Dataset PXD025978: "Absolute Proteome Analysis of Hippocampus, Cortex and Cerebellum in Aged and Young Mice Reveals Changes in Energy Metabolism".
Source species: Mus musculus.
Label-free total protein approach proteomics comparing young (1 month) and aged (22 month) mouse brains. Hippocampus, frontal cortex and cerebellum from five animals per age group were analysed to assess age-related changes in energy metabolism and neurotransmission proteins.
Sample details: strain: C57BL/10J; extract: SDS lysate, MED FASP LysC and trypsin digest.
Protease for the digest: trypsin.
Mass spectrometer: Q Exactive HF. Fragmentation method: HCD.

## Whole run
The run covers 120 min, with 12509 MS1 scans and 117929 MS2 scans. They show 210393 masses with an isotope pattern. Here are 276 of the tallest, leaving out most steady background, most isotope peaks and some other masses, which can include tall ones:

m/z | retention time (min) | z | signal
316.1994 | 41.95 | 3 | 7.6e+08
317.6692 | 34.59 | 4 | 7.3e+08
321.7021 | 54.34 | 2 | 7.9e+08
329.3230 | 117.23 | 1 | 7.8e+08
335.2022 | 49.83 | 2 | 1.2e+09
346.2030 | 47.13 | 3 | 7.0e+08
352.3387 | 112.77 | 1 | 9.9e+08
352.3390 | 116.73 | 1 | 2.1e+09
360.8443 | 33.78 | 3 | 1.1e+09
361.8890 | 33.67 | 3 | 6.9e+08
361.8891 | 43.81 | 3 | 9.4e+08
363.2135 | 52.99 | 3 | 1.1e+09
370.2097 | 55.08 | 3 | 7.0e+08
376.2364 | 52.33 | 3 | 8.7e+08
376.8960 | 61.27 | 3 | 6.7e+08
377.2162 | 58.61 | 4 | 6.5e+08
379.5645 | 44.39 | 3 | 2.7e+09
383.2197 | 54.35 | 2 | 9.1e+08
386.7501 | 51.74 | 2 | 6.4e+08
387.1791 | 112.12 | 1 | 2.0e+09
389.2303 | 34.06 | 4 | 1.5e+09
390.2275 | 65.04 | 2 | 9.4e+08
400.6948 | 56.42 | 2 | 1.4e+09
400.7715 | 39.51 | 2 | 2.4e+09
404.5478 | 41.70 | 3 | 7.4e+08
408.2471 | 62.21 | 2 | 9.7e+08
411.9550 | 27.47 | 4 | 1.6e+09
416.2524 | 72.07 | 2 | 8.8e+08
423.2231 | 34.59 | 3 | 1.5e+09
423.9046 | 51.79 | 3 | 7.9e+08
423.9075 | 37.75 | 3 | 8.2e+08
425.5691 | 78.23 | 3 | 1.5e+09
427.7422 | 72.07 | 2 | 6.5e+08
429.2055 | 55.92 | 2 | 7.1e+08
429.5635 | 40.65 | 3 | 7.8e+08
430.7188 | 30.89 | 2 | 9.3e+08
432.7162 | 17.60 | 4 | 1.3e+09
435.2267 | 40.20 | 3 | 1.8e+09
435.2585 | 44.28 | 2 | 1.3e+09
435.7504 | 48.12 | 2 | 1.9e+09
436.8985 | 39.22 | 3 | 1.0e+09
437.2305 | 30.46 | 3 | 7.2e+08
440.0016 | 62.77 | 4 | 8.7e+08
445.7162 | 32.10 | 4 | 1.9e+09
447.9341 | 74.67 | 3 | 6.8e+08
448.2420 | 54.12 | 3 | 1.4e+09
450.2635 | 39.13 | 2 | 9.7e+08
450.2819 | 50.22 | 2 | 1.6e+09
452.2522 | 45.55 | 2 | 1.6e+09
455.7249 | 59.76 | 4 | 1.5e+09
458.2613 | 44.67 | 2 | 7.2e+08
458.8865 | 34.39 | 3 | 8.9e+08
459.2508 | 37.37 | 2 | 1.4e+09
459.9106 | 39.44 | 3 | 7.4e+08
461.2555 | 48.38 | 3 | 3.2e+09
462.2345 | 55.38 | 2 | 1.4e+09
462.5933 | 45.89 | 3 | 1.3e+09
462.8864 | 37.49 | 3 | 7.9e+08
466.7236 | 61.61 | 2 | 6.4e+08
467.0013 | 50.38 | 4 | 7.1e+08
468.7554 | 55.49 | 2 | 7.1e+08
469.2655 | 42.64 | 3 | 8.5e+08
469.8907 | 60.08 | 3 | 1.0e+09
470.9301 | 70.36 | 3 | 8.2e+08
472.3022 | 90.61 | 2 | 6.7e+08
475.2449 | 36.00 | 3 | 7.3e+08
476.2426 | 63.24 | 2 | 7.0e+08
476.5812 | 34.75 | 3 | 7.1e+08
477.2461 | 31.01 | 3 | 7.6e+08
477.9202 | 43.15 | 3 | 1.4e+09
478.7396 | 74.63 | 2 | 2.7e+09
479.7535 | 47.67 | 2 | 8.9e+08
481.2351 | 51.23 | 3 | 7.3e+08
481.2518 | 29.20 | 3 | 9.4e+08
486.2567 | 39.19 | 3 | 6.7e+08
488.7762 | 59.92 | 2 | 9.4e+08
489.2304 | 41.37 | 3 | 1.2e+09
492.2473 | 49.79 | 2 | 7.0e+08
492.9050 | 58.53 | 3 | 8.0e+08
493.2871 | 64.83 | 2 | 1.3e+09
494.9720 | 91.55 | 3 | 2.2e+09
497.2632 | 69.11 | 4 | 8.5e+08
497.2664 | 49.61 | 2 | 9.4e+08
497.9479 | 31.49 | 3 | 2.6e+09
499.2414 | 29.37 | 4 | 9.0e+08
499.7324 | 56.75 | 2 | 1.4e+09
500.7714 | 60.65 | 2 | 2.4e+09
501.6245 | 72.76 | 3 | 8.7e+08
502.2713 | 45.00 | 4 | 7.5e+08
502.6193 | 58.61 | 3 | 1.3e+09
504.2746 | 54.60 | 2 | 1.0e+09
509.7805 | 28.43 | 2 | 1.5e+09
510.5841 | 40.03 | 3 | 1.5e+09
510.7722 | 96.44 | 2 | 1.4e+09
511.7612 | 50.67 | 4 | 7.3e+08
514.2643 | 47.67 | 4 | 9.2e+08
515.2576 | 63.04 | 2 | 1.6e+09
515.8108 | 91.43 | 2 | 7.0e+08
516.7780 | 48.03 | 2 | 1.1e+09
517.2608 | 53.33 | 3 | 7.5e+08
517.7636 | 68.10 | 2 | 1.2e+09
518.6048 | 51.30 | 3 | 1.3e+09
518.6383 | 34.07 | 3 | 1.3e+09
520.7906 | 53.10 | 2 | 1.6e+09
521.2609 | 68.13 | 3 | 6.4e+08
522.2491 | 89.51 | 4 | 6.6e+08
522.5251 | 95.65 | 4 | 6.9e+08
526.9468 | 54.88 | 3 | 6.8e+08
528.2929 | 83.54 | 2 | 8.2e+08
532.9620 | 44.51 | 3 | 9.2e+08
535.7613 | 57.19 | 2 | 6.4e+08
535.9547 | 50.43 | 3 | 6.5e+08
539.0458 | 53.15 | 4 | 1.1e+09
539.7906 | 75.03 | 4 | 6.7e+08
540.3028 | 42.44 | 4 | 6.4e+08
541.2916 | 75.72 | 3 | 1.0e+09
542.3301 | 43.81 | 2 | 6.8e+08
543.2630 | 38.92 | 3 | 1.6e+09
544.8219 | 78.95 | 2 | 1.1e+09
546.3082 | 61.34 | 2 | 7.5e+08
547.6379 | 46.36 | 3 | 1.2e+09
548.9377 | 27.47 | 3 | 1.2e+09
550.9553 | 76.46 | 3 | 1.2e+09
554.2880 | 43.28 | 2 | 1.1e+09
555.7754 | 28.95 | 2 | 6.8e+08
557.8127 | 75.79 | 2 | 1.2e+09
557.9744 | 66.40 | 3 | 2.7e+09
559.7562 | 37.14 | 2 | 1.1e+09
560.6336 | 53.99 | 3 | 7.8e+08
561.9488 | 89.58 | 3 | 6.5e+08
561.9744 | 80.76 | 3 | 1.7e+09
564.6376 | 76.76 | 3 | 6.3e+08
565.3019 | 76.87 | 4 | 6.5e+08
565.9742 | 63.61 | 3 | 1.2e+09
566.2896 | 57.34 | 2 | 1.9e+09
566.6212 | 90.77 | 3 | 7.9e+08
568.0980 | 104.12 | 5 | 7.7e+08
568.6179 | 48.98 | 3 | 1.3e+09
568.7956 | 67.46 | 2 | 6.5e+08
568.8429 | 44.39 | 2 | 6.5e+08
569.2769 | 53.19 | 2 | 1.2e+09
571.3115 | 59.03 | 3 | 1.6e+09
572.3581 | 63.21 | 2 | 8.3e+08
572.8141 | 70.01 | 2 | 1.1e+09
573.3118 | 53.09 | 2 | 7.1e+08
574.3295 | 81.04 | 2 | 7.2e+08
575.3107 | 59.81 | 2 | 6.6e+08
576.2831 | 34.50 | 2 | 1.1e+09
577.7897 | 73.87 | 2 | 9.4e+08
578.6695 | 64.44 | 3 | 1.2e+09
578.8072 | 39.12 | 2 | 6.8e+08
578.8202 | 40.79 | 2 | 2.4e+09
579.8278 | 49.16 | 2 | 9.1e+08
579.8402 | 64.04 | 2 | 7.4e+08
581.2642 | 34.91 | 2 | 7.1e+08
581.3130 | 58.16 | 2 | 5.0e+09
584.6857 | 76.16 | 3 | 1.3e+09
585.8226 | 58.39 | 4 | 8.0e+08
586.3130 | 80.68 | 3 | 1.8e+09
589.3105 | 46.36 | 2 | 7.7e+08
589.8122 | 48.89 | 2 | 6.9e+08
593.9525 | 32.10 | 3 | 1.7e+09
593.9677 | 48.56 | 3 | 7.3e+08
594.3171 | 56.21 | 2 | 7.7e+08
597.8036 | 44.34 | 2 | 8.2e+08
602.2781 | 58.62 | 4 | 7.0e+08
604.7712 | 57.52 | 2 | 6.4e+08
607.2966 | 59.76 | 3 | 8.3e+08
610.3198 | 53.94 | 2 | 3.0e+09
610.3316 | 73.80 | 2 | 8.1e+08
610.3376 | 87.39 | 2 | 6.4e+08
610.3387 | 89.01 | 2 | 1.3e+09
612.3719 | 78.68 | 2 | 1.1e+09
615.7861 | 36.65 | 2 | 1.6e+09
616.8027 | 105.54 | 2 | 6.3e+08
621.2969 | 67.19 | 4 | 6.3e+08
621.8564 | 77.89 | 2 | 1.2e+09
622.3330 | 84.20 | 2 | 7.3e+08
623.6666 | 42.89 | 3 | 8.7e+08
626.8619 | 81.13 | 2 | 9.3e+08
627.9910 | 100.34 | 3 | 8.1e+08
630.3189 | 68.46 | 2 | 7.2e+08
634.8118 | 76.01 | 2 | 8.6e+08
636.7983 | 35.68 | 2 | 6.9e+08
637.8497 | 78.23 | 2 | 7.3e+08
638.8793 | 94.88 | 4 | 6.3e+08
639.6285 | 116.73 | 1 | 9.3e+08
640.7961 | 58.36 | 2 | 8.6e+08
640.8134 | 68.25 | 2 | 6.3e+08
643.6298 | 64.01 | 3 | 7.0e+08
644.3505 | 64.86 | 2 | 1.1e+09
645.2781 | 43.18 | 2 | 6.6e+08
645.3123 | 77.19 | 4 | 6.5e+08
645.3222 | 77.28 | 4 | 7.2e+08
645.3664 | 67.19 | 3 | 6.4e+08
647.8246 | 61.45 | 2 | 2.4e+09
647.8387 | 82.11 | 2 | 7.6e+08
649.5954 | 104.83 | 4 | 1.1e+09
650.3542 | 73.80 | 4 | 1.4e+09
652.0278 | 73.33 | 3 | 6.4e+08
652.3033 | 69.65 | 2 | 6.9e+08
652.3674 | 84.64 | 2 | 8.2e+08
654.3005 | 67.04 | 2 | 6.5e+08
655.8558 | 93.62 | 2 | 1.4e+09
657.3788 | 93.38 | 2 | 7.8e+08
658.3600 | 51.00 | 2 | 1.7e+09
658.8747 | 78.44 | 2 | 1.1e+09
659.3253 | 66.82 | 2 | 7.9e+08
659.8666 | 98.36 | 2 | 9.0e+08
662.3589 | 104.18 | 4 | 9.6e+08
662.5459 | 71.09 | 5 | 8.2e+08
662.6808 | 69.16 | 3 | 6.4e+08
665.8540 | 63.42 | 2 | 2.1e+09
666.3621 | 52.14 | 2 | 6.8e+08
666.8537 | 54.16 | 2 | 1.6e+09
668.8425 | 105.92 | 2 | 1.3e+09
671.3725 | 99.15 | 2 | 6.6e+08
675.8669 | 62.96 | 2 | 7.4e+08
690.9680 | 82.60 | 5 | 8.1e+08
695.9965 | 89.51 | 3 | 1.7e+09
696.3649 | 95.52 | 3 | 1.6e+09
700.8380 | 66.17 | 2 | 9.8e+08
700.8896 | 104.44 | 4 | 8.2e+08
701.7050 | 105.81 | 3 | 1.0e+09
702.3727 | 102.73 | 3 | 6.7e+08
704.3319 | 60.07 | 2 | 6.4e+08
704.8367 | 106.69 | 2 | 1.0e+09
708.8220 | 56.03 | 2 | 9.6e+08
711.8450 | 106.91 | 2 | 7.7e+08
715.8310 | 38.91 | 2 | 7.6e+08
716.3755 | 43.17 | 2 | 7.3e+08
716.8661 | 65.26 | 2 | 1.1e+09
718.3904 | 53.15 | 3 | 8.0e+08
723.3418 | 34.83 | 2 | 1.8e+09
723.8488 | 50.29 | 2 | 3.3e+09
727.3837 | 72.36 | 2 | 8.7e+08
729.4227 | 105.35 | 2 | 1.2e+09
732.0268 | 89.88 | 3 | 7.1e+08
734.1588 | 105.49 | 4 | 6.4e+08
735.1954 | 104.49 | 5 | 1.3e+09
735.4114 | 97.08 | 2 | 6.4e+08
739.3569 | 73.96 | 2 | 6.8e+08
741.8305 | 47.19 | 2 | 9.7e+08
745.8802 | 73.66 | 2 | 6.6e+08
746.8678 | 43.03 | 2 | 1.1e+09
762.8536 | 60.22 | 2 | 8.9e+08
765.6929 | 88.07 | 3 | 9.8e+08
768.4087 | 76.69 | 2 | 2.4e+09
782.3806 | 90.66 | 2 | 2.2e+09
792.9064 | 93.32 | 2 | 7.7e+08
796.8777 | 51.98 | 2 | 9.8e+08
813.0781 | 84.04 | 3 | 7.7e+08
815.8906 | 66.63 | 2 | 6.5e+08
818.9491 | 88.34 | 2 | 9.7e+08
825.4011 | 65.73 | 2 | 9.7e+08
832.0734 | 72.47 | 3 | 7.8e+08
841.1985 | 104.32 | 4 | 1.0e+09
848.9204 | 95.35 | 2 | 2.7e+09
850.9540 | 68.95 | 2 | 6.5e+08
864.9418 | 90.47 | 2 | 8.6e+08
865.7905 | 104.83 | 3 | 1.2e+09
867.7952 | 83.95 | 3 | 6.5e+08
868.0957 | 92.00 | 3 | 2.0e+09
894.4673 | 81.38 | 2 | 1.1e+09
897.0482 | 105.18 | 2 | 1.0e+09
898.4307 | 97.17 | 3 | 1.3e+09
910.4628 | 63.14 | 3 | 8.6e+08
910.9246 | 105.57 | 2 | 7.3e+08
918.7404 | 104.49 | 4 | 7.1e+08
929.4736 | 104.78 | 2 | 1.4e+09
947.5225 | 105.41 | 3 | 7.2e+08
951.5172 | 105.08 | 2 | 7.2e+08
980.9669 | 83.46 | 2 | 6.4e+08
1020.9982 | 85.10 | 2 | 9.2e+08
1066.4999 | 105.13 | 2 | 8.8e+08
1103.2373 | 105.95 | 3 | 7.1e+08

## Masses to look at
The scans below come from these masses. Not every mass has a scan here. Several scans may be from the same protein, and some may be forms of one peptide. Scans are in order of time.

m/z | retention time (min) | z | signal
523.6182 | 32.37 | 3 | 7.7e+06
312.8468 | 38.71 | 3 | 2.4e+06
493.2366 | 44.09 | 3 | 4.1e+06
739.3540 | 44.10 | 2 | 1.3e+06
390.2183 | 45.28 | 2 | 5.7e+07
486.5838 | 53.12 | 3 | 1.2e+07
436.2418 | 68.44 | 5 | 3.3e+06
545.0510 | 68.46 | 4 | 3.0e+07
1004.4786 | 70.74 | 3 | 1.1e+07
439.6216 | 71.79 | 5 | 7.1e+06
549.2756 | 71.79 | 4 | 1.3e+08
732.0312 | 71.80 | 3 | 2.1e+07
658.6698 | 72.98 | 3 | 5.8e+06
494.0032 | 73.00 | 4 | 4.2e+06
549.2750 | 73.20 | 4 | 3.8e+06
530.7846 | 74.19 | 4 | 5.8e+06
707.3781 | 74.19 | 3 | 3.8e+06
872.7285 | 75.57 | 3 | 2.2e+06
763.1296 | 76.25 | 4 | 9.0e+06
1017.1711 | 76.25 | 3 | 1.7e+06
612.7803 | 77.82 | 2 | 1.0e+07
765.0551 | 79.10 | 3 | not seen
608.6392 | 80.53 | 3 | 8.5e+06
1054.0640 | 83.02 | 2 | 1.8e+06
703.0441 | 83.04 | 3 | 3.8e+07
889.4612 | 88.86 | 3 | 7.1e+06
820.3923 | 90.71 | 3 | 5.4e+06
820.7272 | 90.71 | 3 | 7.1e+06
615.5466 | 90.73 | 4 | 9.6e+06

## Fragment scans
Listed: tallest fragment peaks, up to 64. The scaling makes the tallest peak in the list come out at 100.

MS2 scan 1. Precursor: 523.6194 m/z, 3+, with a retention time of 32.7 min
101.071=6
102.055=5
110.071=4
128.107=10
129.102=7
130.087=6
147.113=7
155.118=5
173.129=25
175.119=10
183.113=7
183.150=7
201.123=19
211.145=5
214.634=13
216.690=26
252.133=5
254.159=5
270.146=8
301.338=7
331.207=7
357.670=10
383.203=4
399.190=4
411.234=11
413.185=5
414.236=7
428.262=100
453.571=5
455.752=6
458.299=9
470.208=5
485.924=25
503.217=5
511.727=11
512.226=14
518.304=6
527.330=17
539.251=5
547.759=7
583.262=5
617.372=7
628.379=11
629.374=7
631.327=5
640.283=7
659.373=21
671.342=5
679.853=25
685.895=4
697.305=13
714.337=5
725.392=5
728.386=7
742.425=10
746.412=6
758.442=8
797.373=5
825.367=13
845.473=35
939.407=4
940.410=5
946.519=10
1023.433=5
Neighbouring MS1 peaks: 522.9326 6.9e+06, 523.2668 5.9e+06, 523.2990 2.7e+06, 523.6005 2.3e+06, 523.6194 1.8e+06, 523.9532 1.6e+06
Ions assigned:
147.11 y1
518.30 y4
617.37 y5
746.41 y6
631.33 y11(2+)
679.85 y12(2+)
453.57 y12(3+)
728.39 y13(2+)
485.92 y13(3+)
211.15 b2
129.10 y1-H2O
130.09 y1-NH3
671.34 y12-NH3(2+)
183.15 a2
101.07 imm. Q
102.06 imm. E
Proposed sequence: IPPNSSNLEVSRQK - 90%

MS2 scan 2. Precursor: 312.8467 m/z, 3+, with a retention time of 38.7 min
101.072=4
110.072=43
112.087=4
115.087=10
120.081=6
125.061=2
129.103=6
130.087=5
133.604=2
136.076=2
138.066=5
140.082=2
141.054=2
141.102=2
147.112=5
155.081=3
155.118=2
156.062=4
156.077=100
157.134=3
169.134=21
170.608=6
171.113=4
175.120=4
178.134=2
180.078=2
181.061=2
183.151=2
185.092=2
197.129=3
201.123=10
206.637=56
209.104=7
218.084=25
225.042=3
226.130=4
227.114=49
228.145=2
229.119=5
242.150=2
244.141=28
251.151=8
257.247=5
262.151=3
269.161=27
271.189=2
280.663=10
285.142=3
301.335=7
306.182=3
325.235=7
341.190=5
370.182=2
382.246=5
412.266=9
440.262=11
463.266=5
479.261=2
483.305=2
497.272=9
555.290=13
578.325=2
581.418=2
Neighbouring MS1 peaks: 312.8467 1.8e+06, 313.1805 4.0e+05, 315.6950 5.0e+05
Ions assigned:
156.08 y1
269.16 y2
382.25 y3
497.27 y4
244.14 b2
341.19 b3
440.26 b4
555.29 b5
138.07 y1-H2O
251.15 y2-H2O
479.26 y4-H2O
578.33 y5-H2O
226.13 b2-H2O
227.11 b2-NH3
412.27 a4
169.13 int. PV-CO
197.13 int. PV
201.12 int. DI-CO
229.12 int. DI
110.07 imm. H
112.09 imm. R-NH3
Proposed sequence: SRPVDILH - 99%

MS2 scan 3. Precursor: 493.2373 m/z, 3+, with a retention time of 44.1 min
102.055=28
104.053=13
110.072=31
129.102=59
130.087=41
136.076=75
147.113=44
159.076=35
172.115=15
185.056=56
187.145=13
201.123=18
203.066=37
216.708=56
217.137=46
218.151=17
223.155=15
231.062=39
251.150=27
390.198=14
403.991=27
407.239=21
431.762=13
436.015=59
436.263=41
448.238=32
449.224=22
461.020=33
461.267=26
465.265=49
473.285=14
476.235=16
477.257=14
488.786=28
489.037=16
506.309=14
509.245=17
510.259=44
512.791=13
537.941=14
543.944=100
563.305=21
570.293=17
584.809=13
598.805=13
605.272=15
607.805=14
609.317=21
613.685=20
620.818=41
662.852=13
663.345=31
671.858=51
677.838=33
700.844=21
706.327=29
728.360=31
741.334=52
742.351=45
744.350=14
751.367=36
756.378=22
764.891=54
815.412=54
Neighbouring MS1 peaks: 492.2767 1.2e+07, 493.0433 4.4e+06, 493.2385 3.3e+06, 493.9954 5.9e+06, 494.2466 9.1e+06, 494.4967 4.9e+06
Ions assigned:
147.11 y1
218.15 y2
476.24 y4
605.27 y5
706.33 y6
251.15 b2
407.24 b4
506.31 b5
609.32 b6
129.10 y1-H2O
130.09 y1-NH3
201.12 y2-NH3
223.16 a2
102.06 imm. E
110.07 imm. H
136.08 imm. Y
Proposed sequence: HLVGVCYTEEEAK - 99%

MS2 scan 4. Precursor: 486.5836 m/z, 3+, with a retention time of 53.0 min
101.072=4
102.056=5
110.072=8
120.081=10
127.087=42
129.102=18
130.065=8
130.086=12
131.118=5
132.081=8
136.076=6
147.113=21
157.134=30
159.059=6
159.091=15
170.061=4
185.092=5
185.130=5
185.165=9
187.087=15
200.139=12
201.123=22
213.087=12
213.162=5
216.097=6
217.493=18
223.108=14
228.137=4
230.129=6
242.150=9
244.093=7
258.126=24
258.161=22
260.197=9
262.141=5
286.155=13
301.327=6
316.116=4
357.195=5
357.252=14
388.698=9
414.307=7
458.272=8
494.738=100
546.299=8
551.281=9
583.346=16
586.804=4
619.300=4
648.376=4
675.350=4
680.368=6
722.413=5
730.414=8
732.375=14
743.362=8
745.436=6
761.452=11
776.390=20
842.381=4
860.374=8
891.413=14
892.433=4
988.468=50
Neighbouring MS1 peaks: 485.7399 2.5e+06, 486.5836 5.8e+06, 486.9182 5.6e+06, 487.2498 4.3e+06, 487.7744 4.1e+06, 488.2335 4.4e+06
Ions assigned:
147.11 y1
262.14 y2
546.30 y4
675.35 y5
776.39 y6
388.70 y6(2+)
891.41 y7
988.47 y8
494.74 y8(2+)
551.28 y9(2+)
586.80 y10(2+)
286.16 b2
357.20 b3
129.10 y1-H2O
130.09 y1-NH3
258.16 a2
101.07 imm. Q
102.06 imm. E
159.09 imm. W
Proposed sequence: VWAIPDTEQRDK - 99%

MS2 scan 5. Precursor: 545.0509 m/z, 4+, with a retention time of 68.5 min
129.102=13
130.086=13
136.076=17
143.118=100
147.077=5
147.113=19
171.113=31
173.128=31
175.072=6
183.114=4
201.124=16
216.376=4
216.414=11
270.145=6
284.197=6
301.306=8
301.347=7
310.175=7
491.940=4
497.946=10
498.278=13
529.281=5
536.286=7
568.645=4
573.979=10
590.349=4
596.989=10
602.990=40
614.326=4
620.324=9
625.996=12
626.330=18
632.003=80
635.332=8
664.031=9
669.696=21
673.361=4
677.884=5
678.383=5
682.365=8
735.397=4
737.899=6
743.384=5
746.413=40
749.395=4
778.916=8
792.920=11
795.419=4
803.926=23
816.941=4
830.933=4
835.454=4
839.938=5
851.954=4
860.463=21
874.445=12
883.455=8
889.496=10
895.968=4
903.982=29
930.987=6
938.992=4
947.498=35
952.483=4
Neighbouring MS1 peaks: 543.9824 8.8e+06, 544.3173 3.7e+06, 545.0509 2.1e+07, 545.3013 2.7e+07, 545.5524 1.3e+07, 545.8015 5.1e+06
Ions assigned:
147.11 y1
310.18 y2
677.88 y11(2+)
746.41 y12(2+)
497.95 y12(3+)
803.93 y13(2+)
536.29 y13(3+)
860.46 y14(2+)
573.98 y14(3+)
903.98 y15(2+)
602.99 y15(3+)
947.50 y16(2+)
632.00 y16(3+)
669.70 y17(3+)
171.11 b2
284.20 b3
129.10 y1-H2O
130.09 y1-NH3
147.08 y2-NH3(2+)
737.90 y12-NH3(2+)
795.42 y13-NH3(2+)
851.95 y14-NH3(2+)
938.99 y16-NH3(2+)
143.12 a2
173.13 int. LS-CO
175.07 int. SS
183.11 int. LS-H2O
201.12 int. LS
136.08 imm. Y
498.28 y12(3+) isotope
678.38 y11(2+) isotope
Proposed sequence: GLLSSLDHTSIRRGFQVYK - 99%

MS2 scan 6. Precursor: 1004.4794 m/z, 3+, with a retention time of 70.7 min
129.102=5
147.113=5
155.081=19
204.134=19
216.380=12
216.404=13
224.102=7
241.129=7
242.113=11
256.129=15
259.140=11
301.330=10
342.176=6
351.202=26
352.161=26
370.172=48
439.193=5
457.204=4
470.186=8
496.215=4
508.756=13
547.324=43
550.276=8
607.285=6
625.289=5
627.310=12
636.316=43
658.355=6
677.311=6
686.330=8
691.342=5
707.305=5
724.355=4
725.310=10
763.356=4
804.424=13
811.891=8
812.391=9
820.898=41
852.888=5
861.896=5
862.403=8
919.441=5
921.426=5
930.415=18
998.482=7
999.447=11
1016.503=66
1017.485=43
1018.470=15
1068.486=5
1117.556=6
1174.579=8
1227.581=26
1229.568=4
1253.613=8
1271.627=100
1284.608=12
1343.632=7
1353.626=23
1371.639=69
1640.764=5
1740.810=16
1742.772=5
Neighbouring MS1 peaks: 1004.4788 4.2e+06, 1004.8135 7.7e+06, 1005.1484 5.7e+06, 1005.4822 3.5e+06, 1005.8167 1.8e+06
Ions assigned:
147.11 y1
204.13 y2
351.20 y3
547.32 y5
804.42 y7
1016.50 y9
508.76 y9(2+)
1117.56 y10
1174.58 y11
1271.63 y12
636.32 y12(2+)
820.90 y16(2+)
930.42 b8
1227.58 b11
1284.61 b12
1371.64 b13
763.36 b15(2+)
1740.81 b17
129.10 y1-H2O
658.36 y6-NH3
550.28 y10-H2O(2+)
1253.61 y12-H2O
627.31 y12-H2O(2+)
691.34 y13-H2O(2+)
811.89 y16-H2O(2+)
812.39 y16-NH3(2+)
1353.63 b13-H2O
677.31 b13-H2O(2+)
861.90 b17-H2O(2+)
155.08 int. PG
224.10 int. GSP-H2O
242.11 int. GSP
256.13 int. PGT
370.17 int. PGSQ
470.19 int. PDEQ
862.40 b17-H2O(2+) isotope
Proposed sequence: EESLAREDSPLGSPGSQPGTPDEQPVFGK - 99%

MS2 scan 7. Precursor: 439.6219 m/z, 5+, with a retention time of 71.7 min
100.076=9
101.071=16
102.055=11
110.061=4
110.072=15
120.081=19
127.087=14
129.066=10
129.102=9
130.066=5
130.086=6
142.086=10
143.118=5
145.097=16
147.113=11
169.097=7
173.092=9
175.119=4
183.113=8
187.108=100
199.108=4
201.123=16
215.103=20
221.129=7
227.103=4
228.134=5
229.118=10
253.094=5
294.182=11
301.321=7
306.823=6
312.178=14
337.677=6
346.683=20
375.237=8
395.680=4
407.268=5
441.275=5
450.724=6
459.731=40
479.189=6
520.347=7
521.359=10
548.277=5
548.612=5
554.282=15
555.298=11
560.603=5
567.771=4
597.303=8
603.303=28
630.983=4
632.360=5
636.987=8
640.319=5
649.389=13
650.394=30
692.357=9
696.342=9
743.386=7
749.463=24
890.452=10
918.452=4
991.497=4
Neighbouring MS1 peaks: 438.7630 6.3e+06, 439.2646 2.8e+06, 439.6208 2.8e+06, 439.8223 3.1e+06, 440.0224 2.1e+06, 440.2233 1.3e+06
Ions assigned:
147.11 y1
555.30 y4
692.36 y5
346.68 y5(2+)
918.45 y7
459.73 y7(2+)
306.82 y7(3+)
567.77 y9(2+)
554.28 y13(3+)
603.30 y14(3+)
636.99 y15(3+)
215.10 b2
129.10 y1-H2O
130.09 y1-NH3
337.68 y5-H2O(2+)
450.72 y7-H2O(2+)
187.11 a2
145.10 int. AT-CO
173.09 int. AT
199.11 int. EP-CO
227.10 int. EP
253.09 int. HD
479.19 int. PEHD
102.06 imm. E
110.07 imm. H
120.08 imm. F
Proposed sequence: DVATFLRWASEPEHDHRK - 99%

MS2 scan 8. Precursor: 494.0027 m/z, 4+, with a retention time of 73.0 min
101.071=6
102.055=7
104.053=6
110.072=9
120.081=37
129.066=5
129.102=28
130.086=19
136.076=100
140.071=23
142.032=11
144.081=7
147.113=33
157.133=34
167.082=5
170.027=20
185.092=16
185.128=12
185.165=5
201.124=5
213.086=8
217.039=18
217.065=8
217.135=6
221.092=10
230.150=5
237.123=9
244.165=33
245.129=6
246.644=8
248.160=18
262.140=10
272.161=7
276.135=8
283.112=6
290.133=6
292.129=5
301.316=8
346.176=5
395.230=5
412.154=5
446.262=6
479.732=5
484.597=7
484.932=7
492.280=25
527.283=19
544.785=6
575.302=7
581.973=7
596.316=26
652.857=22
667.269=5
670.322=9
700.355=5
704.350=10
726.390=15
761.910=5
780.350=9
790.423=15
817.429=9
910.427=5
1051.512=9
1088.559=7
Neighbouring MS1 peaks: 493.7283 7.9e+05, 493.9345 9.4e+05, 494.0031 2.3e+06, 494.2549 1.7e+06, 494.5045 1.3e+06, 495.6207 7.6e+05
Ions assigned:
147.11 y1
248.16 y2
395.23 y3
492.28 y4
246.64 y4(2+)
596.32 y10(2+)
652.86 y11(2+)
726.39 y12(2+)
484.60 y12(3+)
761.91 y13(2+)
790.42 y14(2+)
527.28 y14(3+)
129.10 y1-H2O
130.09 y1-NH3
230.15 y2-H2O
213.09 b2-H2O
102.06 a1
101.07 int. GA-CO
129.07 int. GA
217.14 int. PF-CO
221.09 int. YG
245.13 int. PF
276.14 int. GAF
292.13 int. YGA
346.18 int. PFT
110.07 imm. H
120.08 imm. F
136.08 imm. Y
484.93 y12(3+) isotope
Proposed sequence: ETYGAFLHRYGSVPFTK - 99%

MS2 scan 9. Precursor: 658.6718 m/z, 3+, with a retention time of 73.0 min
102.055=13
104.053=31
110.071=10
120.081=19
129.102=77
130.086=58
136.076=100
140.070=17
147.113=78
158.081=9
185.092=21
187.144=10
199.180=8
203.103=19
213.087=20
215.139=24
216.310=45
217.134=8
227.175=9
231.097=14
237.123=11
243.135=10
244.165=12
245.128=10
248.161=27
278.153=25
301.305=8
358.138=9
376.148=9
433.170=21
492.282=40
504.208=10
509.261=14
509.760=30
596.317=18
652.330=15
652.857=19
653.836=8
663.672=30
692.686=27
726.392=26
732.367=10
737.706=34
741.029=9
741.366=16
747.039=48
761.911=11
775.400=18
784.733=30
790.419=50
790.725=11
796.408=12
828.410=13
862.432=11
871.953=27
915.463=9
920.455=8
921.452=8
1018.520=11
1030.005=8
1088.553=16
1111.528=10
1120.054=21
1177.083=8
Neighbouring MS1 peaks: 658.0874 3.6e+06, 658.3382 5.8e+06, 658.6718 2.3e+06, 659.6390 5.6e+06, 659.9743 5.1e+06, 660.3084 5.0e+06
Ions assigned:
147.11 y1
248.16 y2
492.28 y4
596.32 y10(2+)
652.86 y11(2+)
726.39 y12(2+)
761.91 y13(2+)
790.42 y14(2+)
871.95 y15(2+)
231.10 b2
741.37 b13(2+)
129.10 y1-H2O
130.09 y1-NH3
213.09 b2-H2O
376.15 b3-H2O
433.17 b4-H2O
504.21 b5-H2O
102.06 a1
203.10 a2
652.33 parent-H2O(3+)
217.13 int. PF-CO
245.13 int. PF
110.07 imm. H
120.08 imm. F
136.08 imm. Y
Proposed sequence: ETYGAFLHRYGSVPFTK isolated at M+1 - 99%

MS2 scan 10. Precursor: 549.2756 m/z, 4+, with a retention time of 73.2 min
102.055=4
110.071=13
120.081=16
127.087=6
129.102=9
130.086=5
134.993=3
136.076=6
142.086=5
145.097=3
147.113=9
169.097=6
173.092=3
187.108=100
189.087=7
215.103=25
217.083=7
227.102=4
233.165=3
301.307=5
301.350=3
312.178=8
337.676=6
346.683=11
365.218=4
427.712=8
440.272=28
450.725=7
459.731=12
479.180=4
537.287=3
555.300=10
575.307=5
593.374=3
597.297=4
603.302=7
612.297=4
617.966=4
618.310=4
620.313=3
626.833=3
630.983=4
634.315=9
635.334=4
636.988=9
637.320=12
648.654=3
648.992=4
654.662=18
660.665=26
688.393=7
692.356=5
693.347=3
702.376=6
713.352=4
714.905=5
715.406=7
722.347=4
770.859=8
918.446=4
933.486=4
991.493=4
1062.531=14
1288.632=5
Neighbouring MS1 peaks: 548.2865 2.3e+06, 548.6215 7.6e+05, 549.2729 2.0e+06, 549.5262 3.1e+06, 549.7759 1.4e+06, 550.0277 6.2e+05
The same neutral mass as scan 7, at another charge. Shared peaks include scan 7's y1, y4, y5, y5(2+), y7, y7(2+), y14(3+) and y15(3+).
Ions assigned:
147.11 y1
440.27 y3
555.30 y4
692.36 y5
346.68 y5(2+)
918.45 y7
459.73 y7(2+)
603.30 y14(3+)
636.99 y15(3+)
660.67 y16(3+)
215.10 b2
129.10 y1-H2O
130.09 y1-NH3
537.29 y4-H2O
337.68 y5-H2O(2+)
450.73 y7-H2O(2+)
187.11 a2
145.10 int. AT-CO
173.09 int. AT
189.09 int. SE-CO
217.08 int. SE
227.10 int. EP
102.06 imm. E
110.07 imm. H
120.08 imm. F
637.32 y15(3+) isotope
Proposed sequence: DVATFLRWASEPEHDHRK - 90%

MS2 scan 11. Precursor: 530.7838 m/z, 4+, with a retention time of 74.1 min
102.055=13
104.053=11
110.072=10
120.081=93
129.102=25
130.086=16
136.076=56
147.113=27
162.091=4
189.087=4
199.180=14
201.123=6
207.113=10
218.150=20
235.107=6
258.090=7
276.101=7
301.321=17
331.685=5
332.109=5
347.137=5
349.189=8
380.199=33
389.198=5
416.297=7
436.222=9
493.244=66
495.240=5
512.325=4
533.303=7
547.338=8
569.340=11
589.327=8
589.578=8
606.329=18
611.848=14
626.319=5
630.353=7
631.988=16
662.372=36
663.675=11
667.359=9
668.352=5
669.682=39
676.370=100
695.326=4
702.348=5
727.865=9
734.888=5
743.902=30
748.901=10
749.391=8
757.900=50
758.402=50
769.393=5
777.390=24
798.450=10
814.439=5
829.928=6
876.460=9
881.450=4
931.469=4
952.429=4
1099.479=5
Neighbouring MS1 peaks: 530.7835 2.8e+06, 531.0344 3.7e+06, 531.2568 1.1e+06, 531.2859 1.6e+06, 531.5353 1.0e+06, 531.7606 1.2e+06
Ions assigned:
147.11 y1
218.15 y2
349.19 y3
436.22 y4
493.24 y5
606.33 y6
769.39 y7
727.87 y13(2+)
631.99 y17(3+)
669.68 y18(3+)
569.34 b5
611.85 b11(2+)
676.37 b12(2+)
757.90 b13(2+)
814.44 b14(2+)
129.10 y1-H2O
130.09 y1-NH3
201.12 y2-NH3
667.36 b12-H2O(2+)
748.90 b13-H2O(2+)
749.39 b13-NH3(2+)
199.18 a2
258.09 int. GSM-H2O
276.10 int. GSM
347.14 int. GSMA
102.06 imm. E
104.05 imm. M
136.08 imm. Y
758.40 b13(2+) isotope
Proposed sequence: IIREGPTGRLEEYLGSMAK - 99%
Further peaks fit a co-eluting peptide: FSEDLHLSSTEVDDMIRK/4 at m/z 531.26, with b2 235.11, y3 416.30, y4 547.34, y6 777.39, y7 876.46

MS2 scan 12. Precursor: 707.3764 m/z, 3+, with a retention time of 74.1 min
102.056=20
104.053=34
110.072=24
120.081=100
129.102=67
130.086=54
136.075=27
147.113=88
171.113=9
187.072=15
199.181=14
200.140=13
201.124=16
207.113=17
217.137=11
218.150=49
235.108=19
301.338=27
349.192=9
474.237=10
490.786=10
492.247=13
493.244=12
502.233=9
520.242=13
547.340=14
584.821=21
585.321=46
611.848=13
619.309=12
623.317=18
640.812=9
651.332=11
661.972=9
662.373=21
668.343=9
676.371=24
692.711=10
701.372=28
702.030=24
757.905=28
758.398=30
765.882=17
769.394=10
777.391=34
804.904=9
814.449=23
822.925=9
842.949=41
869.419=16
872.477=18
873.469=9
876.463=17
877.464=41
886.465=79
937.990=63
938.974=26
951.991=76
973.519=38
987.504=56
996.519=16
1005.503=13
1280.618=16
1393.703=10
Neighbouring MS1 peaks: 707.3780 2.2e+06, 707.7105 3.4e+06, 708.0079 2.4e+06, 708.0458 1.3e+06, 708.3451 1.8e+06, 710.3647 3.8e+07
The same neutral mass as scan 11, at another charge and at about the same time. Recurring here: that scan's b12(2+), b13(2+), b14(2+), y1, y2, y3, y5 and y7.
Ions assigned:
147.11 y1
218.15 y2
349.19 y3
493.24 y5
769.39 y7
804.90 y15(2+)
869.42 y16(2+)
490.79 b9(2+)
611.85 b11(2+)
676.37 b12(2+)
757.91 b13(2+)
814.45 b14(2+)
842.95 b15(2+)
886.47 b16(2+)
951.99 b17(2+)
987.50 b18(2+)
129.10 y1-H2O
130.09 y1-NH3
200.14 y2-H2O
201.12 y2-NH3
668.34 y12-H2O(2+)
938.97 y17-NH3(2+)
877.46 b16-H2O(2+)
199.18 a2
701.37 parent-H2O(3+)
171.11 int. LG
187.07 int. EG
102.06 imm. E
104.05 imm. M
136.08 imm. Y
Proposed sequence: IIREGPTGRLEEYLGSMAK - 99%
Further peaks fit a co-eluting peptide: FSEDLHLSSTEVDDMIRK/3 at m/z 708.01, with b2 235.11, y4 547.34, y6 777.39, y7 876.46, y8 1005.50, y11 1280.62, y12 1393.70

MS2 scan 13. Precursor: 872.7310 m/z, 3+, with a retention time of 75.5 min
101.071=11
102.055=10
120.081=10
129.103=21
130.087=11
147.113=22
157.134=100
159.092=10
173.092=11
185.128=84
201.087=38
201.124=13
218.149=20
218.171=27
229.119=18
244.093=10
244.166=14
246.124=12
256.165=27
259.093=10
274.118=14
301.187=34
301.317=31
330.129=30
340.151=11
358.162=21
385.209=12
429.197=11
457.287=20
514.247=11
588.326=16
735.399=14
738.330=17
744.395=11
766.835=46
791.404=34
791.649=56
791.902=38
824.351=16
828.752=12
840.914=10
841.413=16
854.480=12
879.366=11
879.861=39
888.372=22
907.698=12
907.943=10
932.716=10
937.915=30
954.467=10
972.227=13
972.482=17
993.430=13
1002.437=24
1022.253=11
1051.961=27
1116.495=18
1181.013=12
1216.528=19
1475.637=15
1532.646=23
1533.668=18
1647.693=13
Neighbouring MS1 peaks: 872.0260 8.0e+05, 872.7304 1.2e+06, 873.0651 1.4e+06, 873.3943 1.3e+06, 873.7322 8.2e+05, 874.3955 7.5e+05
Ions assigned:
147.11 y1
301.19 y3
457.29 y4
588.33 y5
735.40 y6
1475.64 y13
738.33 y13(2+)
1532.65 y14
766.84 y14(2+)
1647.69 y15
824.35 y15(2+)
888.37 y16(2+)
937.92 y17(2+)
1002.44 y18(2+)
1051.96 y19(2+)
1116.50 y20(2+)
1181.01 y21(2+)
1216.53 y22(2+)
185.13 b2
256.17 b3
385.21 b4
514.25 b5
129.10 y1-H2O
130.09 y1-NH3
879.37 y16-H2O(2+)
879.86 y16-NH3(2+)
993.43 y18-H2O(2+)
157.13 a2
173.09 int. AE-CO
201.09 int. AE
201.12 int. EV-CO
229.12 int. EV
244.09 int. QD
259.09 int. EE
330.13 int. AEE
340.15 int. EEV-H2O
358.16 int. EEV
429.20 int. AEEV
101.07 imm. Q
102.06 imm. E
120.08 imm. F
Proposed sequence: ALAEEVEVQDGPND(-h2o)DGEMFMRPGK - 35% / ALAEEVEVQDGPNDD(-h2o)GEMFMRPGK - 35% / ALAEEVEVQDGPNDDGE(-h2o)MFMRPGK - 15%

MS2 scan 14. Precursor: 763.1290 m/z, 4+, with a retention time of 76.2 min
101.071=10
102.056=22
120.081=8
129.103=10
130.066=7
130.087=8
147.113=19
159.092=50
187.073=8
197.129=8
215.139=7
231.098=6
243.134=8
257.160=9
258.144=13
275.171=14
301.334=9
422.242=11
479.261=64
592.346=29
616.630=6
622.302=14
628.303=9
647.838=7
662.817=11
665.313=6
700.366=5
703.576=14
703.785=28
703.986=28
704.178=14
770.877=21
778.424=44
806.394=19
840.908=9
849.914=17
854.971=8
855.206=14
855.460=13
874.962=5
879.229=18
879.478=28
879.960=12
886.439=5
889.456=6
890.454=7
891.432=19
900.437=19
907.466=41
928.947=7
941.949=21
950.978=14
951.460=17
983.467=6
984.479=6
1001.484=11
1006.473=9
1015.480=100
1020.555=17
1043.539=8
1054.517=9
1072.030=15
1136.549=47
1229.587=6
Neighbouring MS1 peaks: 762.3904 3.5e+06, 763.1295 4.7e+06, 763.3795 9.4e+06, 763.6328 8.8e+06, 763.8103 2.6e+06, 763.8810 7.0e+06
Ions assigned:
147.11 y1
275.17 y2
422.24 y3
479.26 y4
592.35 y5
778.42 y6
907.47 y7
1020.56 y8
770.88 b13(2+)
806.39 b14(2+)
849.91 b15(2+)
900.44 b16(2+)
1015.48 b18(2+)
1072.03 b19(2+)
1136.55 b20(2+)
1229.59 b21(2+)
129.10 y1-H2O
130.09 y1-NH3
257.16 y2-H2O
258.14 y2-NH3
889.46 y7-H2O
840.91 b15-H2O(2+)
891.43 b16-H2O(2+)
941.95 b17-H2O(2+)
1006.47 b18-H2O(2+)
102.06 a1
187.07 int. DA
215.14 int. LE-CO
231.10 int. TE
243.13 int. LE
101.07 imm. Q
120.08 imm. F
159.09 imm. W
890.45 y7-H2O isotope
Proposed sequence: ERTAQQQLEQRGDASTTEIEWLGFQK - 99%

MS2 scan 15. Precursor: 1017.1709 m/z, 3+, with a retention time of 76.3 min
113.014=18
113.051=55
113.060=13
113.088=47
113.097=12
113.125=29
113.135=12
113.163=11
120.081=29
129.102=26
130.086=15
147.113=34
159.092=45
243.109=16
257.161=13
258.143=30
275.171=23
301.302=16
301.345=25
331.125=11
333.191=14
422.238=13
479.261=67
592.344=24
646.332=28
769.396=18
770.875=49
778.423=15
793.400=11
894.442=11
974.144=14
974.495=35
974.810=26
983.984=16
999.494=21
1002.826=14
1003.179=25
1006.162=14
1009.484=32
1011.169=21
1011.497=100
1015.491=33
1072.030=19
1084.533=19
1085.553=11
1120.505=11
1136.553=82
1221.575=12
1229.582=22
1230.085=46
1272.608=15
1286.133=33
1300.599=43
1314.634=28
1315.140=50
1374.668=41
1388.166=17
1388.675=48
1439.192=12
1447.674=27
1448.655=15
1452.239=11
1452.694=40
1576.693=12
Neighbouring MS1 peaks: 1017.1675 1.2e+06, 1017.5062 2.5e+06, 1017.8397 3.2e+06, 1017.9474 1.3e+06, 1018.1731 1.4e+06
The same neutral mass as scan 14, in a different charge state and at about the same time. Recurring here: that scan's b20(2+), b21(2+), y1, y2, y3, y4, y5 and y6.
Ions assigned:
147.11 y1
275.17 y2
422.24 y3
479.26 y4
592.34 y5
778.42 y6
1084.53 b9
770.88 b13(2+)
1072.03 b19(2+)
1136.55 b20(2+)
1229.58 b21(2+)
1286.13 b22(2+)
1314.63 b23(2+)
1388.17 b24(2+)
129.10 y1-H2O
130.09 y1-NH3
257.16 y2-H2O
258.14 y2-NH3
1011.17 parent-H2O(3+)
1011.50 parent-NH3(3+)
331.13 int. GDAS
120.08 imm. F
159.09 imm. W
1230.09 b21(2+) isotope
1315.14 b23(2+) isotope
1388.68 b24(2+) isotope
Proposed sequence: ERTAQQQLEQRGDASTTEIEWLGFQK - 90%

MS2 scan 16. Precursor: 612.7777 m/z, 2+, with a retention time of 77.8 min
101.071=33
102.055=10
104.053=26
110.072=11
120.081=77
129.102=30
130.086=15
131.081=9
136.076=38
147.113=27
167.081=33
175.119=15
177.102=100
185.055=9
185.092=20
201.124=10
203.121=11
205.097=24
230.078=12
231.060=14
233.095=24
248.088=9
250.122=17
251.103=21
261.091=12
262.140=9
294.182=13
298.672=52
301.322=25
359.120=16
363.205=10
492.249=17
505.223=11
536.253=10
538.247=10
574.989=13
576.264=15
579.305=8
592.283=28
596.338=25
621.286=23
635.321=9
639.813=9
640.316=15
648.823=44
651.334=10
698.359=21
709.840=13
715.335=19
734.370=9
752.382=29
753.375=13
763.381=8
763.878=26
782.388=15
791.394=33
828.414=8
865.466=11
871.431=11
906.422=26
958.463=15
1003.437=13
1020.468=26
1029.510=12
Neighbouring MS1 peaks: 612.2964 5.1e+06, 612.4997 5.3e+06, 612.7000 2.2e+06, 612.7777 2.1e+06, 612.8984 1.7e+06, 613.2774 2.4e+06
Ions assigned:
147.11 y1
250.12 y2
363.21 y3
492.25 y4
621.29 y5
734.37 y6
791.39 y7
906.42 y8
1020.47 y9
205.10 b2
129.10 y1-H2O
130.09 y1-NH3
233.10 y2-NH3
1003.44 y9-NH3
177.10 a2
102.06 imm. E
120.08 imm. F
Proposed sequence: GFNDGLEELCK - 90%

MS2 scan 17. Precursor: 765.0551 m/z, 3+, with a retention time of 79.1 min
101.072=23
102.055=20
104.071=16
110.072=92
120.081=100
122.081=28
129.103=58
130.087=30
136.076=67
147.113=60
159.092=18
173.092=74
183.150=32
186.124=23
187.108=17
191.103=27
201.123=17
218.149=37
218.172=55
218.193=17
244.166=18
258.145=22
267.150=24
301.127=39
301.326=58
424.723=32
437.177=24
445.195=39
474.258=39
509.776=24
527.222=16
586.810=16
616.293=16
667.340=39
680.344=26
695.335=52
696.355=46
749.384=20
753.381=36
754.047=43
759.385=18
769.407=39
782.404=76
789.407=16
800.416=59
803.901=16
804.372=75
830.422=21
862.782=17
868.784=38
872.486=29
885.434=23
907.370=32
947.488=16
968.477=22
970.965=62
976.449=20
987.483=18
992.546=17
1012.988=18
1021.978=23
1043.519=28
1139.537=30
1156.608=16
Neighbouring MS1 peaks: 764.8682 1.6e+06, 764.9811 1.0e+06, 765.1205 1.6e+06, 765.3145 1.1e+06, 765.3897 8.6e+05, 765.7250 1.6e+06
Ions assigned: -
Proposed sequence: no peptide assigned

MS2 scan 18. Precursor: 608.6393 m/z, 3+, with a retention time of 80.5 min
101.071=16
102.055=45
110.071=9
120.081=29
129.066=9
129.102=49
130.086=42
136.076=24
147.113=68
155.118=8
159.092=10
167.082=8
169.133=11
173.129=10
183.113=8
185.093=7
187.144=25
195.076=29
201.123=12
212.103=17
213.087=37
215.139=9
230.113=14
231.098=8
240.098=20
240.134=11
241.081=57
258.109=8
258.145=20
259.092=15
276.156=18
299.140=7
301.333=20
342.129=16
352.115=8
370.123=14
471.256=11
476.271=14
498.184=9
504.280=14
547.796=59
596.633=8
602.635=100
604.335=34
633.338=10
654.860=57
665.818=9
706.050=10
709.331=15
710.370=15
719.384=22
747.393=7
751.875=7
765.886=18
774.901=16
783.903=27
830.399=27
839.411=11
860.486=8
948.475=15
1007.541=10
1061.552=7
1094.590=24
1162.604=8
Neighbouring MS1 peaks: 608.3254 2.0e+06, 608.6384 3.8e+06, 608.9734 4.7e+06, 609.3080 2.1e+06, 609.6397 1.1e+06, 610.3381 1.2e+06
Ions assigned:
147.11 y1
276.16 y2
476.27 y4
747.39 y6
860.49 y7
1007.54 y8
504.28 y8(2+)
1094.59 y9
547.80 y9(2+)
604.34 y10(2+)
654.86 y11(2+)
719.38 y12(2+)
783.90 y13(2+)
258.11 b2
839.41 b14(2+)
129.10 y1-H2O
130.09 y1-NH3
258.15 y2-H2O
710.37 y12-H2O(2+)
774.90 y13-H2O(2+)
240.10 b2-H2O
241.08 b2-NH3
370.12 b3-NH3
498.18 b4-H2O
665.82 b11-H2O(2+)
709.33 b12-H2O(2+)
765.89 b13-H2O(2+)
830.40 b14-H2O(2+)
101.07 a1
230.11 a2
602.64 parent-H2O(3+)
173.13 int. LS-CO
183.11 int. LS-H2O
187.14 int. TL-CO
201.12 int. LS
213.09 int. ET-H2O
215.14 int. TL
231.10 int. ET
259.09 int. EE
102.06 imm. E
120.08 imm. F
Proposed sequence: QEEETLSFIRDSLEK - 99%

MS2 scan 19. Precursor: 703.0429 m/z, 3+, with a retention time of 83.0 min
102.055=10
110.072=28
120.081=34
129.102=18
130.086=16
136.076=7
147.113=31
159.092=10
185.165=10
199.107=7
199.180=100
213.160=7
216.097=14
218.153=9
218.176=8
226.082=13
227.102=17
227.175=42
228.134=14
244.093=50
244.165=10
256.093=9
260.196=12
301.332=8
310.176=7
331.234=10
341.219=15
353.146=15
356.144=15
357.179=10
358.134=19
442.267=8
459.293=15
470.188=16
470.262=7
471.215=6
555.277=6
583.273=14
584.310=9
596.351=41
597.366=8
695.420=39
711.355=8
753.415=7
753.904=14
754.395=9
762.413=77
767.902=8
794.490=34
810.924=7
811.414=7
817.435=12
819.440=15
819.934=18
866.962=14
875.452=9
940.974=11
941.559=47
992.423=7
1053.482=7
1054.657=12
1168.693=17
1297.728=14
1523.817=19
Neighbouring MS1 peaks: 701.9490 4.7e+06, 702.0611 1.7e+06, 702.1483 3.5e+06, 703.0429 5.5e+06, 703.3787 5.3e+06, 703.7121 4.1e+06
Ions assigned:
147.11 y1
260.20 y2
331.23 y3
459.29 y4
596.35 y5
695.42 y6
794.49 y7
941.56 y8
1168.69 y10
1297.73 y11
1523.82 y13
762.41 y13(2+)
819.44 y14(2+)
940.97 y16(2+)
227.18 b2
341.22 b3
470.26 b4
584.31 b5
1053.48 b9
129.10 y1-H2O
130.09 y1-NH3
442.27 y4-NH3
753.42 y13-H2O(2+)
753.90 y13-NH3(2+)
810.92 y14-NH3(2+)
875.45 y15-NH3(2+)
199.18 a2
199.11 int. PE-CO
216.10 int. NE-CO
226.08 int. NE-H2O
227.10 int. PE
228.13 int. LN
244.09 int. NE
356.14 int. PEE
357.18 int. LNE
358.13 int. NEN
470.19 int. ENPE
583.27 int. PEENL
102.06 imm. E
110.07 imm. H
120.08 imm. F
819.93 y14(2+) isotope
Proposed sequence: ILNENPEENLFVVHQAIK - 99%

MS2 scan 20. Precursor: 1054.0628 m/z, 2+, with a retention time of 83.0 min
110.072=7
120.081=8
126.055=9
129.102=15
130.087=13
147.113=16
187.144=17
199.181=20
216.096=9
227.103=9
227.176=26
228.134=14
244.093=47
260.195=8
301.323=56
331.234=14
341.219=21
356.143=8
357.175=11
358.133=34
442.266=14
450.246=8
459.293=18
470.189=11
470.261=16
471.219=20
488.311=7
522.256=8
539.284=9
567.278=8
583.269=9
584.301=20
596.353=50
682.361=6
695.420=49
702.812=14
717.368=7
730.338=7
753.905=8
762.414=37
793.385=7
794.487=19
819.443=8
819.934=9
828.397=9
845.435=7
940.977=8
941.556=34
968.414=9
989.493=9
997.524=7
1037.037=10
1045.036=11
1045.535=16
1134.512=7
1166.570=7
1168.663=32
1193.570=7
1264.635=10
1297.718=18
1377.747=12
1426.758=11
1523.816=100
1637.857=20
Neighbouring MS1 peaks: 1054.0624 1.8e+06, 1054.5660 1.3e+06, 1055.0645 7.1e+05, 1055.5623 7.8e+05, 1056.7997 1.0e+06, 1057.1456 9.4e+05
Same neutral mass as scan 19, at another charge and at about the same time. The peaks in common include that scan's y6, y7, y8, y11, y13, y13(2+), y14(2+) and y16(2+).
Ions assigned:
147.11 y1
260.20 y2
331.23 y3
459.29 y4
596.35 y5
695.42 y6
794.49 y7
941.56 y8
1297.72 y11
1426.76 y12
1523.82 y13
762.41 y13(2+)
1637.86 y14
819.44 y14(2+)
940.98 y16(2+)
997.52 y17(2+)
227.18 b2
341.22 b3
470.26 b4
584.30 b5
1166.57 b10
129.10 y1-H2O
130.09 y1-NH3
442.27 y4-NH3
753.91 y13-NH3(2+)
567.28 b5-NH3
199.18 a2
216.10 int. NE-CO
227.10 int. PE
228.13 int. LN
244.09 int. NE
356.14 int. PEE
357.18 int. LNE
358.13 int. NEN
450.25 int. HQAI
470.19 int. ENPE
471.22 int. LNEN
583.27 int. PEENL
730.34 int. PEENLF
110.07 imm. H
120.08 imm. F
Proposed sequence: ILNENPEENLFVVHQAIK - 99%

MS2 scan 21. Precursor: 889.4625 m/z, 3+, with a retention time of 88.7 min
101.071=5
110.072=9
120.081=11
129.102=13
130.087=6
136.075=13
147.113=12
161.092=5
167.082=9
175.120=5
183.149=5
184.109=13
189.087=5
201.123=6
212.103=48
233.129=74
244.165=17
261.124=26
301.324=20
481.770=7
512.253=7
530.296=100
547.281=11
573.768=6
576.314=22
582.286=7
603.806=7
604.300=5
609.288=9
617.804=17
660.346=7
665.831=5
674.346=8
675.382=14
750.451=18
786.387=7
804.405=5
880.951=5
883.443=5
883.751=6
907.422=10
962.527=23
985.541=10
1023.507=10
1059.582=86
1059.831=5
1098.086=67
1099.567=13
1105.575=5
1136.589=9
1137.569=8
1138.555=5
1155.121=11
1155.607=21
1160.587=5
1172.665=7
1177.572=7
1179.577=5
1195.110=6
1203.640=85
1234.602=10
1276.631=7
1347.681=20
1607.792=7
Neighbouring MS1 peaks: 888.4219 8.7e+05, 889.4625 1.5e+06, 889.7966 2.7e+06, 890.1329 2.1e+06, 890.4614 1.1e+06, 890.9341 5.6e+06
Ions assigned:
175.12 y1
750.45 y6
962.53 y8
481.77 y8(2+)
1059.58 y9
530.30 y9(2+)
1172.67 y10
1098.09 y21(2+)
1155.12 y22(2+)
1203.64 y23(2+)
261.12 b2
1138.56 b11
1607.79 b16
804.41 b16(2+)
1195.11 y23-NH3(2+)
1276.63 y24-NH3(2+)
1234.60 b12-H2O
617.80 b12-H2O(2+)
233.13 a2
883.44 parent-H2O(3+)
184.11 int. PN-CO
201.12 int. LS
212.10 int. PN
136.08 imm. Y
Proposed sequence: PYPNPEAARAANNGALPPDLSYIVR - 90%

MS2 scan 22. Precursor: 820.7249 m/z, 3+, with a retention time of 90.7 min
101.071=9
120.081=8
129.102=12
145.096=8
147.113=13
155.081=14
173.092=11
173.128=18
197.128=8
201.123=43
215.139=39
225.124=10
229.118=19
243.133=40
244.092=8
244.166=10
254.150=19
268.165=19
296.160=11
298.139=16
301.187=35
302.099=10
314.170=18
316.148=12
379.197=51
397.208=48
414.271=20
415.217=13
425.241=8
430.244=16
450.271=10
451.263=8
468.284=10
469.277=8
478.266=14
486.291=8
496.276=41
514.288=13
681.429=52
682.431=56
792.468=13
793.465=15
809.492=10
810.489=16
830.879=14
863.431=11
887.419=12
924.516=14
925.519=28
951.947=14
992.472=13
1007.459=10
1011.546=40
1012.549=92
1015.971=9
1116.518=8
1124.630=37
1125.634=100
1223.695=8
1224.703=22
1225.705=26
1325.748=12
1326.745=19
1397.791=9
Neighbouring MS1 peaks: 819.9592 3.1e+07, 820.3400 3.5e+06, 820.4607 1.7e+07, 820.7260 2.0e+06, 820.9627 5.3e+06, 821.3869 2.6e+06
Ions assigned:
147.11 y1
430.24 y3
830.88 y14(2+)
887.42 y15(2+)
951.95 y16(2+)
1015.97 y17(2+)
229.12 b2
316.15 b3
129.10 y1-H2O
1007.46 y17-NH3(2+)
298.14 b3-H2O
201.12 a2
101.07 imm. Q
120.08 imm. F
Proposed sequence: DLSLQEISAEDMAFREGHPWK isolated at M+1 - 90%

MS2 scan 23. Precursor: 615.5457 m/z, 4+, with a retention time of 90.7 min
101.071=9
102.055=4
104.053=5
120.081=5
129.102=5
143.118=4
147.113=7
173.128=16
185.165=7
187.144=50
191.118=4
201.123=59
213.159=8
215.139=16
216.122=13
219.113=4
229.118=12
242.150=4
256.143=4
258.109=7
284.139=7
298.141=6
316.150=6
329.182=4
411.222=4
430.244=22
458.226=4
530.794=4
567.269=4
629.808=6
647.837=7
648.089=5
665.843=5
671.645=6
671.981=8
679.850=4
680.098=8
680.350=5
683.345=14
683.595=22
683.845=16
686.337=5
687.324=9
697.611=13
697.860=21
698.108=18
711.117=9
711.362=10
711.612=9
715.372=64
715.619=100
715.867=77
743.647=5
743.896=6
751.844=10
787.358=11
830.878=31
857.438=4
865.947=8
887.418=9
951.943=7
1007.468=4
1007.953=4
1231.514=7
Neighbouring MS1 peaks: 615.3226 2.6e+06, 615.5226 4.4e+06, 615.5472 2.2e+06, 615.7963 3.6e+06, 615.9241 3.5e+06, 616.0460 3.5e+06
Ions assigned:
147.11 y1
430.24 y3
629.81 y10(2+)
687.32 y11(2+)
751.84 y12(2+)
787.36 y13(2+)
830.88 y14(2+)
887.42 y15(2+)
951.94 y16(2+)
229.12 b2
316.15 b3
686.34 b6
129.10 y1-H2O
298.14 b3-H2O
411.22 b4-H2O
201.12 a2
329.18 int. SLQ
458.23 int. SLQE
101.07 imm. Q
102.06 imm. E
104.05 imm. M
120.08 imm. F
Proposed sequence: DLSLQEISAEDMAFREGHPWK - 99%

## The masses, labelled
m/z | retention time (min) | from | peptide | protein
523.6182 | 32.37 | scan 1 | IPPNSSNLEVSRQK | Ermn
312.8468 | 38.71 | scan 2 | SRPVDILH | Ermn
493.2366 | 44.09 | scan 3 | HLVGVCYTEEEAK | Cyc1
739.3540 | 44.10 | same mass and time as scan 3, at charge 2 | HLVGVCYTEEEAK | Cyc1
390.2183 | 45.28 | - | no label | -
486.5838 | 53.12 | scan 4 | VWAIPDTEQRDK | Exoc7
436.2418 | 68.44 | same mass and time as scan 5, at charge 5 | GLLSSLDHTSIRRGFQVYK | Cyc1
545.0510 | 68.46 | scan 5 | GLLSSLDHTSIRRGFQVYK | Cyc1
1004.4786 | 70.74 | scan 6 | EESLAREDSPLGSPGSQPGTPDEQPVFGK | Ermn
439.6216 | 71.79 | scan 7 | DVATFLRWASEPEHDHRK | Cyc1
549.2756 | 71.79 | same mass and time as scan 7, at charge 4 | DVATFLRWASEPEHDHRK | Cyc1
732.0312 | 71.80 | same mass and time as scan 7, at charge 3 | DVATFLRWASEPEHDHRK | Cyc1
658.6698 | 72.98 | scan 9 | ETYGAFLHRYGSVPFTK isolated at M+1 | Exoc7
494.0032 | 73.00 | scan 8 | ETYGAFLHRYGSVPFTK | Exoc7
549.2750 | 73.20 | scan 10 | DVATFLRWASEPEHDHRK | Cyc1
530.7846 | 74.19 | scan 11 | IIREGPTGRLEEYLGSMAK | Exoc7
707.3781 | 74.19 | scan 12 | IIREGPTGRLEEYLGSMAK | Exoc7
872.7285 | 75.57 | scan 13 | ALAEEVEVQDGPND(-h2o)DGEMFMRPGK (site uncertain) | Cyc1
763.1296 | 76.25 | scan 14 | ERTAQQQLEQRGDASTTEIEWLGFQK | Ermn
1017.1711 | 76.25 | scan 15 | ERTAQQQLEQRGDASTTEIEWLGFQK | Ermn
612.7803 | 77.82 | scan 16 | GFNDGLEELCK | Exoc7
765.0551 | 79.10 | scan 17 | no label | -
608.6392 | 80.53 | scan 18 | QEEETLSFIRDSLEK | Exoc7
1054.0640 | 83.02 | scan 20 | ILNENPEENLFVVHQAIK | Ermn
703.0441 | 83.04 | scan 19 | ILNENPEENLFVVHQAIK | Ermn
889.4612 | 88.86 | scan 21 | PYPNPEAARAANNGALPPDLSYIVR | Cyc1
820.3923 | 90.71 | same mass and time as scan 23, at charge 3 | DLSLQEISAEDMAFREGHPWK | Ermn
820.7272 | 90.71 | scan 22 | DLSLQEISAEDMAFREGHPWK isolated at M+1 | Ermn
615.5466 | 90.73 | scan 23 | DLSLQEISAEDMAFREGHPWK | Ermn

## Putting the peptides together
- Scans 1, 2, 6, 14, 15, 19, 20, 22 and 23: 6 peptides of Ermin (Ermn, Q5EBJ4). These scans cover residues 78-116, 118-165 and 215-243 of its 281 residues.
- Scans 3, 5, 7, 10, 13 and 21: 5 peptides of Cytochrome c1, heme protein, mitochondrial (Cyc1, Q9D0M3). These scans cover residues 100-118, 134-170, 178-202 and 269-286 of its 325 residues.
- Scans 4, 8, 9, 11, 12, 16 and 18: 5 peptides of Exocyst complex component 7 (Exoc7, O35250). These scans cover residues 20-34, 100-118, 620-630, 634-645 and 656-672 of its 697 residues.